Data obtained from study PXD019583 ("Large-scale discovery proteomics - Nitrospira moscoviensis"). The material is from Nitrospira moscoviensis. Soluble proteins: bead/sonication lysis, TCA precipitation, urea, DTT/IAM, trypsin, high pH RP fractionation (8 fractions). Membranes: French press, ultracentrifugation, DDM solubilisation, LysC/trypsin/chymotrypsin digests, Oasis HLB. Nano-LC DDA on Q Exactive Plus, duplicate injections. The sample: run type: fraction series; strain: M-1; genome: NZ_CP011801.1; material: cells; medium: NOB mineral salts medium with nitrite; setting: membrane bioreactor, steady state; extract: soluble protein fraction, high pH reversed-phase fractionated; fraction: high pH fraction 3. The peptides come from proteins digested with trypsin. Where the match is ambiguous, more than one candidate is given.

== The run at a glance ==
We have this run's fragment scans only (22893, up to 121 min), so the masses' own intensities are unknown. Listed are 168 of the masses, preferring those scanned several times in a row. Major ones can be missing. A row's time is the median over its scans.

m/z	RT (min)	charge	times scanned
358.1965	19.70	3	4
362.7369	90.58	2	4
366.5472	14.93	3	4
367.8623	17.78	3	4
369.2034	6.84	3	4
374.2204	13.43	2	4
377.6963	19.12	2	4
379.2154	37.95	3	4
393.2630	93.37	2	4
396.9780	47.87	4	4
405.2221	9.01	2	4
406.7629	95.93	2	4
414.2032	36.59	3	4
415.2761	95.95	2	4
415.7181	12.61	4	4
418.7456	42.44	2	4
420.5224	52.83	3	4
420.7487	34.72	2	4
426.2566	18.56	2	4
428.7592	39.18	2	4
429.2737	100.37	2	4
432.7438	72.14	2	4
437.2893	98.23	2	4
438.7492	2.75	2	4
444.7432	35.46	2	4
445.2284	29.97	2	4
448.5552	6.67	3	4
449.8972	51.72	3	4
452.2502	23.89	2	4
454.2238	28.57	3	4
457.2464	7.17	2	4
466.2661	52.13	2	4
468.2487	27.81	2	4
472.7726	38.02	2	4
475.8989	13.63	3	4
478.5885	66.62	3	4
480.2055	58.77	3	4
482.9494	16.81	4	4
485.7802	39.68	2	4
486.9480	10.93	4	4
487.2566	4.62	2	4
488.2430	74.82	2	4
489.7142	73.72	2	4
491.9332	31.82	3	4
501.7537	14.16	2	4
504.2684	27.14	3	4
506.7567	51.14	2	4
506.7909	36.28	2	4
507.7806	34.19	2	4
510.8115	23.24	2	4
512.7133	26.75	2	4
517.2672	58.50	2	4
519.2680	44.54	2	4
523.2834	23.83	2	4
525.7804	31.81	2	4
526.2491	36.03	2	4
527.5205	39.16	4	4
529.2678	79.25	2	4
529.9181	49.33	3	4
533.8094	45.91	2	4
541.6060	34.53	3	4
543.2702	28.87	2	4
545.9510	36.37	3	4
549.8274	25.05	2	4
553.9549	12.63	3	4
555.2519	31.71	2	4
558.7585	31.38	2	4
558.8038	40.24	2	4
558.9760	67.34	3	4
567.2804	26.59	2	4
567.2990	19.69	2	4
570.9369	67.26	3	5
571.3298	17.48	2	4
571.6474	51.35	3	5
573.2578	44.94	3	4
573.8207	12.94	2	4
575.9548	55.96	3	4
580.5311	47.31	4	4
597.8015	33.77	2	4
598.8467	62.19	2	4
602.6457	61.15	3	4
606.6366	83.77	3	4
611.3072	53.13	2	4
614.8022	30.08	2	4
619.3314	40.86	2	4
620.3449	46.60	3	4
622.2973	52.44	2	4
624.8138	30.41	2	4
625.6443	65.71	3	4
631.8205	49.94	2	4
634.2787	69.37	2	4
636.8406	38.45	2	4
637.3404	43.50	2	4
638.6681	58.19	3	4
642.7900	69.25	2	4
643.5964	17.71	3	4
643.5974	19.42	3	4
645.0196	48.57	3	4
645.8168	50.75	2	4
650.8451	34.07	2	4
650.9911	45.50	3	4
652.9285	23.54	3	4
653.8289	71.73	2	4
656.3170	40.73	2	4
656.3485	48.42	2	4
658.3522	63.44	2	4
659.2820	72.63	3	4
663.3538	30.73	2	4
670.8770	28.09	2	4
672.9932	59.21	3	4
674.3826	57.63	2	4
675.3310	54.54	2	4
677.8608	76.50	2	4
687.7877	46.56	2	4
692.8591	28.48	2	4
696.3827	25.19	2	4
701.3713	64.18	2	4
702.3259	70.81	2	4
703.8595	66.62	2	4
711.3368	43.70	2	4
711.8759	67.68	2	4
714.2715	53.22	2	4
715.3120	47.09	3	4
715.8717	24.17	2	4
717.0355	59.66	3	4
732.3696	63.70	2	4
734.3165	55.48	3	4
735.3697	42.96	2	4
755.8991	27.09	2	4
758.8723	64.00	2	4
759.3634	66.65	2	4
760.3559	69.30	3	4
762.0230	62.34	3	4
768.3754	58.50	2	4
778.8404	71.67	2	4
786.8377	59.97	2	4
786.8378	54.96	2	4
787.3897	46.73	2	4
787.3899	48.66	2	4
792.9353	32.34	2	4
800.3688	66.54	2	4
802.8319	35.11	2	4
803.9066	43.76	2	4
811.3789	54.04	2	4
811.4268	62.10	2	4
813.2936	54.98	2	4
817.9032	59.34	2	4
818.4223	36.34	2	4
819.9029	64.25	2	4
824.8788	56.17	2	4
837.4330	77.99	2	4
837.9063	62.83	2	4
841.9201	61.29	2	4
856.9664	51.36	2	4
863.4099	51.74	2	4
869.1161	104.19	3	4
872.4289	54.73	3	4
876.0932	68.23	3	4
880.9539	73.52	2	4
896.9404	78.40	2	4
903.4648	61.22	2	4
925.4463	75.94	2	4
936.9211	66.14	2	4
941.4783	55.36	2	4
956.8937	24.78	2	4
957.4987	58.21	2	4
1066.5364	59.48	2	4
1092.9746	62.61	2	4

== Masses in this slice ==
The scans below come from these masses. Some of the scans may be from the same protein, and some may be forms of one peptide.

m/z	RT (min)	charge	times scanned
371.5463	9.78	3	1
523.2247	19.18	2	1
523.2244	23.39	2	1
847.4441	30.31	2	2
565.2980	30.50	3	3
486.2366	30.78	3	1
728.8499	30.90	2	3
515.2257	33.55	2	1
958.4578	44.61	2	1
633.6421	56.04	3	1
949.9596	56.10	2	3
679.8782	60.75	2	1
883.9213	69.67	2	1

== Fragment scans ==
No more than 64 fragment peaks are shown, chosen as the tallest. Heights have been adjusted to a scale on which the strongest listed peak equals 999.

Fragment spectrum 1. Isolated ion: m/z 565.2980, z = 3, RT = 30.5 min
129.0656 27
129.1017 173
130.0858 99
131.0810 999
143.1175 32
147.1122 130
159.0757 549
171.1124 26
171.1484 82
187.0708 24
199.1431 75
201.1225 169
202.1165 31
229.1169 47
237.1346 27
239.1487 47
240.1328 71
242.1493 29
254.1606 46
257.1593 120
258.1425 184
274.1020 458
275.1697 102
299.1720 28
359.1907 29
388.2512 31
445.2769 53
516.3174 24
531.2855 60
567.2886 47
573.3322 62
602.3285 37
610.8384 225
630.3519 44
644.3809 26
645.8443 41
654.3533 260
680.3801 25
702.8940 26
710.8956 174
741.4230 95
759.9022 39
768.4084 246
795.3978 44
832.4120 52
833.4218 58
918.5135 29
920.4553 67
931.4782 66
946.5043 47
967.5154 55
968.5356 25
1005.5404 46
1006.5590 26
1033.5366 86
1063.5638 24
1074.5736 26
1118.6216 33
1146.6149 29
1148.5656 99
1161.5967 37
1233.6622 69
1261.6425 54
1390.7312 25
Proposed sequence: SADLSPRPEPAGAGLQK
Est. probability: 99%
Competing matches: none found
Fragment annotation: {"internal-AG": 129.07, "y1-H2O": 129.10, "y1-NH3": 130.09, "a2": 131.08, "internal-GL-CO": 143.12, "y1": 147.11, "b2": 159.08, "internal-GL": 171.11, "internal-AD": 187.07, "internal-LS": 201.12, "internal-DL": 229.12, "internal-LQ": 242.15, "internal-PR": 254.16, "y2-H2O": 257.16, "y2-NH3": 258.14, "b3": 274.10, "y2": 275.17, "internal-GLQ": 299.17, "y3": 388.25, "y4": 445.28, "y6": 573.33, "y12-NH3^2": 602.33, "y12^2": 610.84, "y13-NH3^2": 645.84, "y13^2": 654.35, "y14^2": 710.90, "y8": 741.42, "y15-NH3^2": 759.90, "y15^2": 768.41, "y10": 967.52}

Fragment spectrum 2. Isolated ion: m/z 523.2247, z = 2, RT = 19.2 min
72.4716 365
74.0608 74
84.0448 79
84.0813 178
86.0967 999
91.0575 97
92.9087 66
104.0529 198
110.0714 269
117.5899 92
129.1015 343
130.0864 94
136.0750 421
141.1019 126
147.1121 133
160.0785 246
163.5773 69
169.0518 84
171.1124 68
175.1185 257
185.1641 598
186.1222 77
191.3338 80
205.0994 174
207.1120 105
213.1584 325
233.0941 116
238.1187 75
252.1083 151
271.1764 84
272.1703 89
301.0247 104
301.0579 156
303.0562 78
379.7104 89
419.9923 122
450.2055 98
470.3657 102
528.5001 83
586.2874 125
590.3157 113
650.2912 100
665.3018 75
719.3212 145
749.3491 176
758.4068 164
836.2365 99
Proposed sequence: MTYAEAM(ox)GR
Est. probability: 95%
Competing matches: none found
Fragment annotation: {"Imm-T": 74.06, "Imm-E-H2O": 84.04, "Imm-M": 104.05, "Imm-Y": 136.08, "y1": 175.12, "a2": 205.10, "b2": 233.09, "y4": 450.21, "y6": 650.29}

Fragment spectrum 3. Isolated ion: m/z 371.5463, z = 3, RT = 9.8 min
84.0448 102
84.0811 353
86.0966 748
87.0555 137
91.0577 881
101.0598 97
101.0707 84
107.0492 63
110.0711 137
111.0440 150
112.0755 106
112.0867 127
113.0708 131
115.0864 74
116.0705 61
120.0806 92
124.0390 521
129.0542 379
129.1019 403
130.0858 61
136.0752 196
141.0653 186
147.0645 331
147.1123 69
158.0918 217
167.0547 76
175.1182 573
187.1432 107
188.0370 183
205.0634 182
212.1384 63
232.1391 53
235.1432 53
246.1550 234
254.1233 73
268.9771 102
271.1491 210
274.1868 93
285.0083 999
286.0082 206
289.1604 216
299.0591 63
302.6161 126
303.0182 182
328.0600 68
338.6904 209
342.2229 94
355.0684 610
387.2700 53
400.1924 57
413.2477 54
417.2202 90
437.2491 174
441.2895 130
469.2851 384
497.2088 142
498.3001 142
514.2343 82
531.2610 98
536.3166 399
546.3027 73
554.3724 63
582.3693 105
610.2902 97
Proposed sequence: NRVVLNQGGR
Est. probability: 99%
Competing matches: none found
Fragment annotation: {"Imm-Q-NH3": 84.04, "Imm-L/I": 86.10, "a1": 87.06, "Imm-Q": 101.07, "Imm-R-NH3": 112.09, "y1-NH3": 158.09, "y1": 175.12, "y2": 232.14, "b4^2": 235.14, "b2-NH3": 254.12, "b2": 271.15, "y3": 289.16, "a3": 342.22, "y4-NH3": 400.19, "y4": 417.22, "a4": 441.29, "b4": 469.29, "y5-NH3": 514.23, "y5": 531.26, "a5": 554.37, "b5": 582.37}

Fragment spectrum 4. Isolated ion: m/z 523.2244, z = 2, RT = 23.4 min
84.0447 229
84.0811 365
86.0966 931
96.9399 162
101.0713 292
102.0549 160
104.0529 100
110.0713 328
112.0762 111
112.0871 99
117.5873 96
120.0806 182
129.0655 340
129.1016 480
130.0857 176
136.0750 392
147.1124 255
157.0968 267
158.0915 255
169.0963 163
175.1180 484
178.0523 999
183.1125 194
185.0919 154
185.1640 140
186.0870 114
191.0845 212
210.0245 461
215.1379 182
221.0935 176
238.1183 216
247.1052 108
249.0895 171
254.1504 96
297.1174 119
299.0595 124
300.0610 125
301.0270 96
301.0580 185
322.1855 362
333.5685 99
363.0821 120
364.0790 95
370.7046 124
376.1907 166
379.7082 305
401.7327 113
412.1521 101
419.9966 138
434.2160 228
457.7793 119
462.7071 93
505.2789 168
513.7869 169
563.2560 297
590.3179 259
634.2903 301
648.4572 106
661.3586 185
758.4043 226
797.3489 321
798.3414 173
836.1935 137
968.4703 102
Proposed sequence: M(ox)TYAEAMGR
Est. probability: 99%
Competing matches: none found
Fragment annotation: {"Imm-E-H2O": 84.04, "Imm-E": 102.05, "Imm-M": 104.05, "Imm-R-NH3": 112.09, "Imm-Y": 136.08, "y1-NH3": 158.09, "y1": 175.12, "b2-CH4SO": 185.09, "a2": 221.09, "b2": 249.09, "b3": 412.15, "y4": 434.22, "y5": 563.26, "y6": 634.29, "y7": 797.35}

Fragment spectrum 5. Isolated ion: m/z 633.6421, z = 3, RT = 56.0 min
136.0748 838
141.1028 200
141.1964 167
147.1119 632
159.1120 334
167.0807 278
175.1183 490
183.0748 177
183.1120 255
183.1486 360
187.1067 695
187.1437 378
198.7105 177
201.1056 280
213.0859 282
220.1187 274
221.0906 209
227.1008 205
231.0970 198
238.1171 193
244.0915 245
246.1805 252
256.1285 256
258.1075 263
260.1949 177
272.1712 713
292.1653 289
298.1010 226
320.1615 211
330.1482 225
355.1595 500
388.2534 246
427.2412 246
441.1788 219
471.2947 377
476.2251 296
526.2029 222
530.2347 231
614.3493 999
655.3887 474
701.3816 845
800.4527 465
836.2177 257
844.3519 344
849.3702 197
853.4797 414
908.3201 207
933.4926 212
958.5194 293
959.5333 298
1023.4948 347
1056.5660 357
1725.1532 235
Proposed sequence: AQDPMTEAPSAVSPEQLK
Est. probability: 90%
Competing matches: none found
Fragment annotation: {"y1": 147.11, "b2-NH3": 183.07, "internal-APS-H2O": 238.12, "internal-APS": 256.13, "y2": 260.19, "b3-NH3": 298.10, "internal-PMT": 330.15, "internal-PEQ": 355.16, "y3": 388.25, "y8-H2O^2": 427.24, "b5-NH3": 526.20, "y5": 614.35, "y6": 701.38, "y7": 800.45, "b8": 844.35, "y8-H2O": 853.48, "y9": 958.52}

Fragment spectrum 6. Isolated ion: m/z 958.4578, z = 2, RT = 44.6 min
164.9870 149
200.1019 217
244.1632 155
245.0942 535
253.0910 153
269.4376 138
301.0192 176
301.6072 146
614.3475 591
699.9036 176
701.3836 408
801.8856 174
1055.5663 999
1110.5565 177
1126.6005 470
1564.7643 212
Proposed sequence: AQDPM(ox)TEAPSAVSPEQLK via the M+1 peak
Est. probability: 90%
Competing matches: none found
Fragment annotation: {"b2": 200.10, "internal-PM(ox)": 245.09, "y5": 614.35, "y6": 701.38, "y10": 1055.57, "y11": 1126.60}

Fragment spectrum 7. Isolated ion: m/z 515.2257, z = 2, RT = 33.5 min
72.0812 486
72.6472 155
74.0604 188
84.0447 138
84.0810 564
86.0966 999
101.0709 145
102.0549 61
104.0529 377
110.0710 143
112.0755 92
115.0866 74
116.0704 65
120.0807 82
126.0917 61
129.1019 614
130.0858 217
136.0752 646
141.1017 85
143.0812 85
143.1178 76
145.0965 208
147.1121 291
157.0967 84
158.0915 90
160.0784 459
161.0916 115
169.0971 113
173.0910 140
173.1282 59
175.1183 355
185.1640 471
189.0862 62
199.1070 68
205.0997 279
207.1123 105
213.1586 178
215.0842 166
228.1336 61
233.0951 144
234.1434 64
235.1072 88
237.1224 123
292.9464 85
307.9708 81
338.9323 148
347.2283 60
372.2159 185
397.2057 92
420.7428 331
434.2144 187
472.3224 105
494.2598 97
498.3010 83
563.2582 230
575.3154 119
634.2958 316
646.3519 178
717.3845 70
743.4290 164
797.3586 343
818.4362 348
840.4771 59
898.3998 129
Against scan 4, this peptide measures about 16.00 Da lighter. Shared peaks include that scan's y1, y4, y5, y6 and y7. Shifted by that mass: scan 4's b2 to 233.10.
Proposed sequence: MTYAEAMGR
Est. probability: 99%
Competing matches: none found
Fragment annotation: {"Imm-T": 74.06, "Imm-E-H2O": 84.04, "Imm-E": 102.05, "Imm-M": 104.05, "Imm-Y": 136.08, "y1-NH3": 158.09, "y1": 175.12, "a2": 205.10, "b2-H2O": 215.08, "b2": 233.10, "y4": 434.21, "y5": 563.26, "y6": 634.30, "y7": 797.36, "y8": 898.40}
Likely also present: LVTAASELAR/2 at m/z 515.80, with b2 213.16, y5 575.32, y6 646.35, y7 717.38, y8 818.44

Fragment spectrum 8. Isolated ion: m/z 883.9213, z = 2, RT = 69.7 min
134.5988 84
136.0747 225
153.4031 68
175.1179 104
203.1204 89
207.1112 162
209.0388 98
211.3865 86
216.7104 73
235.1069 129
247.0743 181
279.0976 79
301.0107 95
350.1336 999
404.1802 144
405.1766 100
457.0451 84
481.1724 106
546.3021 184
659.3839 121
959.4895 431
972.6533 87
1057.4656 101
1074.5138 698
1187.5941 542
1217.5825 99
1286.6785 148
Proposed sequence: AYDMVLN(deam)GNEIGGGSIR
Est. probability: 99%
Competing matches: none found
Fragment annotation: {"Imm-Y": 136.07, "y1": 175.12, "a2": 207.11, "b2": 235.11, "internal-DM": 247.07, "internal-YD": 279.10, "b3": 350.13, "b4": 481.17, "y6": 546.30, "y7": 659.38, "y10": 959.49, "y11": 1074.51, "y12": 1187.59, "y13": 1286.68}

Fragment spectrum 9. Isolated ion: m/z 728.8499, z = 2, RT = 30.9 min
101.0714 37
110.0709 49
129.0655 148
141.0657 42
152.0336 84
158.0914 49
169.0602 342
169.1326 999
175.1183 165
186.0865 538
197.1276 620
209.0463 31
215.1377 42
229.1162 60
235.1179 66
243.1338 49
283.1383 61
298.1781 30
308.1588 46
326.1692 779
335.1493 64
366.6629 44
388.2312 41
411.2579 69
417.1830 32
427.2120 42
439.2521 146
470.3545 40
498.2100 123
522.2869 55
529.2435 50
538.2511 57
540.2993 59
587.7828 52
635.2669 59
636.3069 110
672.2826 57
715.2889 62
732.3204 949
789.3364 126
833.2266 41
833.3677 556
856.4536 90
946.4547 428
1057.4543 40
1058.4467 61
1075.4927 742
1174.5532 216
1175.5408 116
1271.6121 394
Proposed sequence: GQPVEITPHYC(cam)R
Est. probability: 99%
Competing matches: none found
Fragment annotation: {"Imm-Q": 101.07, "Imm-H": 110.07, "a2": 158.09, "b2-NH3": 169.06, "internal-PV-CO": 169.13, "y1": 175.12, "b2": 186.09, "internal-PV": 197.13, "internal-IT": 215.14, "internal-VE": 229.12, "internal-PH": 235.12, "internal-EI": 243.13, "b3": 283.14, "internal-PVE-H2O": 308.16, "internal-PVE": 326.17, "y2": 335.15, "y6^2": 417.18, "internal-PVEI": 439.25, "y3": 498.21, "y8-H2O^2": 529.24, "y8^2": 538.25, "internal-PVEIT": 540.30, "y9^2": 587.78, "y4": 635.27, "y10^2": 636.31, "y5-NH3": 715.29, "y5": 732.32, "y6": 833.37, "y7": 946.45, "y8": 1075.49, "y9": 1174.55, "y10": 1271.61}

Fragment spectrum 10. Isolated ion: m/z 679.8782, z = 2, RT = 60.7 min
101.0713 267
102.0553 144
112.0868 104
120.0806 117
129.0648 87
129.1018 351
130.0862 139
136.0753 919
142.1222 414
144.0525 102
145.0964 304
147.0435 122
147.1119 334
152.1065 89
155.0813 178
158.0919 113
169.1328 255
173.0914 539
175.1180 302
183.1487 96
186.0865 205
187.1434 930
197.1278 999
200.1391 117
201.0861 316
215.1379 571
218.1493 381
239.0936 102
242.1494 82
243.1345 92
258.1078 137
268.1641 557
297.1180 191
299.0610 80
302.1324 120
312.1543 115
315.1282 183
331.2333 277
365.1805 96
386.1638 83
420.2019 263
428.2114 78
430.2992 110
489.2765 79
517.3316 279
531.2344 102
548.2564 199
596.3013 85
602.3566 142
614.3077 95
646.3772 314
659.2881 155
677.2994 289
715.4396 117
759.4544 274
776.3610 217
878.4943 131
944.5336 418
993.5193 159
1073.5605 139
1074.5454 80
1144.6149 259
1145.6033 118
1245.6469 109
Proposed sequence: ITAEGQLESVIAK
Est. probability: 99%
Competing matches: none found
Fragment annotation: {"Imm-Q": 101.07, "Imm-E": 102.06, "y1-H2O": 129.10, "y1-NH3": 130.09, "internal-TA-CO": 145.10, "y1": 147.11, "internal-TA-H2O": 155.08, "internal-GQ-CO": 158.09, "internal-TA": 173.09, "internal-GQ": 186.09, "a2": 187.14, "b2-H2O": 197.13, "y2-H2O": 200.14, "internal-AE": 201.09, "b2": 215.14, "y2": 218.15, "internal-QL": 242.15, "internal-LE": 243.13, "internal-AEG": 258.11, "b3-H2O": 268.16, "internal-EGQ-H2O": 297.12, "internal-TAE": 302.13, "internal-EGQ": 315.13, "y3": 331.23, "internal-AEGQ": 386.16, "internal-EGQL": 428.21, "y4": 430.30, "y5": 517.33, "y6": 646.38, "y7": 759.45, "y9": 944.53, "y10": 1073.56, "y11": 1144.61, "y12": 1245.65}

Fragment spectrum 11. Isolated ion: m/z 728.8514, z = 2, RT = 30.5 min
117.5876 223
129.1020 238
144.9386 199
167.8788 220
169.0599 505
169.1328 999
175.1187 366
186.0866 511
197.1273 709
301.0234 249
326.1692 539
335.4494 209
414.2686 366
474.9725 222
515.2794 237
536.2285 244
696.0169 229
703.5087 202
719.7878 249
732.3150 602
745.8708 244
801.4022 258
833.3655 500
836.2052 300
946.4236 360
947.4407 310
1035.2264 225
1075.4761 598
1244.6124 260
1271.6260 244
The same precursor as scan 9 and at about the same time. Shared peaks include that scan's b2, y1, y5, y6 and y10.
Proposed sequence: GQPVEITPHYC(cam)R
Est. probability: 90%
Competing matches: none found
Fragment annotation: {"b2-NH3": 169.06, "y1": 175.12, "b2": 186.09, "internal-PVE": 326.17, "y5": 732.32, "y6": 833.37, "y10": 1271.63}

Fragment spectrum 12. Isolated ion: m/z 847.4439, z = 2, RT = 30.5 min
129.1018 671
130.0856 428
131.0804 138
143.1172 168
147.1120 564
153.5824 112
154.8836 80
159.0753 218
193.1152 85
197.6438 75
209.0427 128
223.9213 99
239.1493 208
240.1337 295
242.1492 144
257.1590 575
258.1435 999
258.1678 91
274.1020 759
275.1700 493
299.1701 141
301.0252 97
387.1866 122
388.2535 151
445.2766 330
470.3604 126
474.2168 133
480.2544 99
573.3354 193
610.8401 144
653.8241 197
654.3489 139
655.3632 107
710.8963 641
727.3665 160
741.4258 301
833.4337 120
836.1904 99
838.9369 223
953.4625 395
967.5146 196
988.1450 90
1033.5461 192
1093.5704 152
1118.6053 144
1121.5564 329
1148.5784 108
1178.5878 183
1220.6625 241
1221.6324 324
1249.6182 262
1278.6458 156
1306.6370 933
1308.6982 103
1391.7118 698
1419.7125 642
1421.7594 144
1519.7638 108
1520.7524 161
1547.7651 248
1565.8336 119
The same neutral mass as scan 1, at another charge and at about the same time. Shared peaks include scan 1's y3, y4, y6, y8, y10, y12^2, y13^2 and y14^2.
Proposed sequence: SADLSPRPEPAGAGLQK
Est. probability: 99%
Competing matches: none found
Fragment annotation: {"y1-H2O": 129.10, "y1-NH3": 130.09, "a2": 131.08, "y1": 147.11, "b2": 159.08, "internal-LQ": 242.15, "y2-H2O": 257.16, "y2-NH3": 258.14, "b3": 274.10, "y2": 275.17, "internal-GLQ": 299.17, "b4": 387.19, "y3": 388.25, "y4": 445.28, "b5": 474.22, "internal-PRPE": 480.25, "y6": 573.34, "y12^2": 610.84, "b14^2": 653.82, "y13^2": 654.35, "y14^2": 710.90, "b7": 727.37, "y8": 741.43, "p-NH3^2": 838.94, "b9": 953.46, "y10": 967.51, "b11": 1121.56, "b12": 1178.59, "y12": 1220.66, "b13": 1249.62, "a14": 1278.65, "b14": 1306.64, "a15": 1391.71, "b15": 1419.71, "b16": 1547.77}

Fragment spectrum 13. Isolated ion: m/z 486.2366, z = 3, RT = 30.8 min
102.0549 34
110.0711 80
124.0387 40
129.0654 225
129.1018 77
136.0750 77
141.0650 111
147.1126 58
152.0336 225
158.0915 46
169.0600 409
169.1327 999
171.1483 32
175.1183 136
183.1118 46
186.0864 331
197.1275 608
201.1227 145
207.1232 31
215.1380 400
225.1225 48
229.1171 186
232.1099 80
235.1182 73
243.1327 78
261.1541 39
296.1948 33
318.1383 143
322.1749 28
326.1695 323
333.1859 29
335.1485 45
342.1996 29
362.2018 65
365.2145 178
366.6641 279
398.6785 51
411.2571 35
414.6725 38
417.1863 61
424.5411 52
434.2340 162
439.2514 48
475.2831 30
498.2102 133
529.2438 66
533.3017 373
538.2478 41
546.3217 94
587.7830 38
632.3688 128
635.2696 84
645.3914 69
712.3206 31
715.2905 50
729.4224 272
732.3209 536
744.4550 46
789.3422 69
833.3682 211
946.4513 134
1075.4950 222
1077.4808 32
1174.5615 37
Same neutral mass as scan 11, at another charge and at about the same time. Shared peaks include scan 11's b2, y1, y5 and y6.
Proposed sequence: GQPVEITPHYC(cam)R
Est. probability: 99%
Competing matches: none found
Fragment annotation: {"Imm-E": 102.05, "Imm-H": 110.07, "Imm-Y": 136.08, "a2": 158.09, "b2-NH3": 169.06, "y1": 175.12, "b2": 186.09, "y4^2": 318.14, "internal-PVE": 326.17, "y2": 335.15, "internal-VEI": 342.20, "y5^2": 366.66, "y6^2": 417.19, "y10^3": 424.54, "internal-PVEI": 439.25, "y3": 498.21, "y8-H2O^2": 529.24, "y8^2": 538.25, "y9^2": 587.78, "y4": 635.27, "y5-NH3": 715.29, "y5": 732.32, "y6": 833.37, "y7": 946.45, "y8": 1075.50, "y9": 1174.56}

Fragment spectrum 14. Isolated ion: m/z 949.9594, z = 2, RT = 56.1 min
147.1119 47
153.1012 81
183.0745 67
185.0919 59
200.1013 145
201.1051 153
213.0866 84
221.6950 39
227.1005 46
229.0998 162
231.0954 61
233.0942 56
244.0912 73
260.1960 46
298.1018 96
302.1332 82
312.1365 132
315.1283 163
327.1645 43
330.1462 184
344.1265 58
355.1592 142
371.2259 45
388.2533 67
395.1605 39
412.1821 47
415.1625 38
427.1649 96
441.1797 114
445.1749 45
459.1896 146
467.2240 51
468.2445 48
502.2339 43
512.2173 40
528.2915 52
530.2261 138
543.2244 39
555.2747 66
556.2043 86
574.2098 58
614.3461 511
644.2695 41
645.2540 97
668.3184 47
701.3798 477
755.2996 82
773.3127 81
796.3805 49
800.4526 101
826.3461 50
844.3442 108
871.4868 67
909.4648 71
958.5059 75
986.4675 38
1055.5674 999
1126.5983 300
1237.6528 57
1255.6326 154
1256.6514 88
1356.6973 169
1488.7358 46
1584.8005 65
Same neutral mass as scan 5, in a different charge state and at about the same time. The peaks in common include that scan's b8, y1, y2, y3, y5, y6, y7 and y9.
Proposed sequence: AQDPMTEAPSAVSPEQLK
Est. probability: 99%
Competing matches: none found
Fragment annotation: {"y1": 147.11, "b2-NH3": 183.07, "internal-PS": 185.09, "b2": 200.10, "internal-PM-CO": 201.11, "internal-DP": 213.09, "internal-PE": 227.10, "internal-PM": 229.10, "internal-TE": 231.10, "internal-MT": 233.09, "internal-QD": 244.09, "y2": 260.20, "b3-NH3": 298.10, "internal-TEA": 302.13, "internal-PMT-H2O": 312.14, "b3": 315.13, "internal-APSA": 327.16, "internal-PMT": 330.15, "internal-DPM": 344.13, "internal-PEQ": 355.16, "y3-NH3": 371.23, "y3": 388.25, "b4-NH3": 395.16, "b4": 412.18, "internal-DPMT": 445.17, "internal-PMTE": 459.19, "internal-PEQL": 468.24, "y10^2": 528.29, "internal-PMTEA": 530.23, "b5": 543.22, "y5": 614.35, "b6": 644.27, "y6": 701.38, "b7-H2O": 755.30, "b7": 773.31, "y7": 800.45, "b8-H2O": 826.35, "b8": 844.34, "y8": 871.49, "y9": 958.51, "y10": 1055.57, "y11": 1126.60, "y12-H2O": 1237.65, "y12": 1255.63, "y13": 1356.70, "y15": 1584.80}

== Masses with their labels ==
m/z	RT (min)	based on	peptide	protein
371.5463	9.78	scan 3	NRVVLNQGGR	Uncharacterized protein (A0A0K2GII8)
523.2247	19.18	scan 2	MTYAEAM(ox)GR	aspS
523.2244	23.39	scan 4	M(ox)TYAEAMGR	aspS
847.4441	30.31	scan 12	SADLSPRPEPAGAGLQK	Uncharacterized protein (A0A0K2GII8)
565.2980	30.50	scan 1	SADLSPRPEPAGAGLQK	Uncharacterized protein (A0A0K2GII8)
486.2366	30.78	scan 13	GQPVEITPHYC(cam)R	Uncharacterized protein (A0A0K2GII8)
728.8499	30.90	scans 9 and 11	GQPVEITPHYC(cam)R	Uncharacterized protein (A0A0K2GII8)
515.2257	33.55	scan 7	MTYAEAMGR	aspS
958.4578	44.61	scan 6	AQDPM(ox)TEAPSAVSPEQLK via the M+1 peak	aspS
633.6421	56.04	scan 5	AQDPMTEAPSAVSPEQLK	aspS
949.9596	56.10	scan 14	AQDPMTEAPSAVSPEQLK	aspS
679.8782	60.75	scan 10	ITAEGQLESVIAK	aspS
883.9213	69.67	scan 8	AYDMVLN(deam)GNEIGGGSIR	aspS

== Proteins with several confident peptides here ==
- Scans 1, 3, 9, 11, 12 and 13: 3 peptides of Uncharacterized protein (NITMOv2_4308, A0A0K2GII8). These scans cover residues 10-26, 84-93 and 144-155 of its 177 residues.
- Scans 2, 4, 5, 6, 7, 8, 10 and 14: 4 peptides of Aspartate--tRNA(Asp/Asn) ligase (aspS, A0A0K2GA72). These scans cover residues 276-284, 359-371, 473-489 and 560-577 of its 587 residues.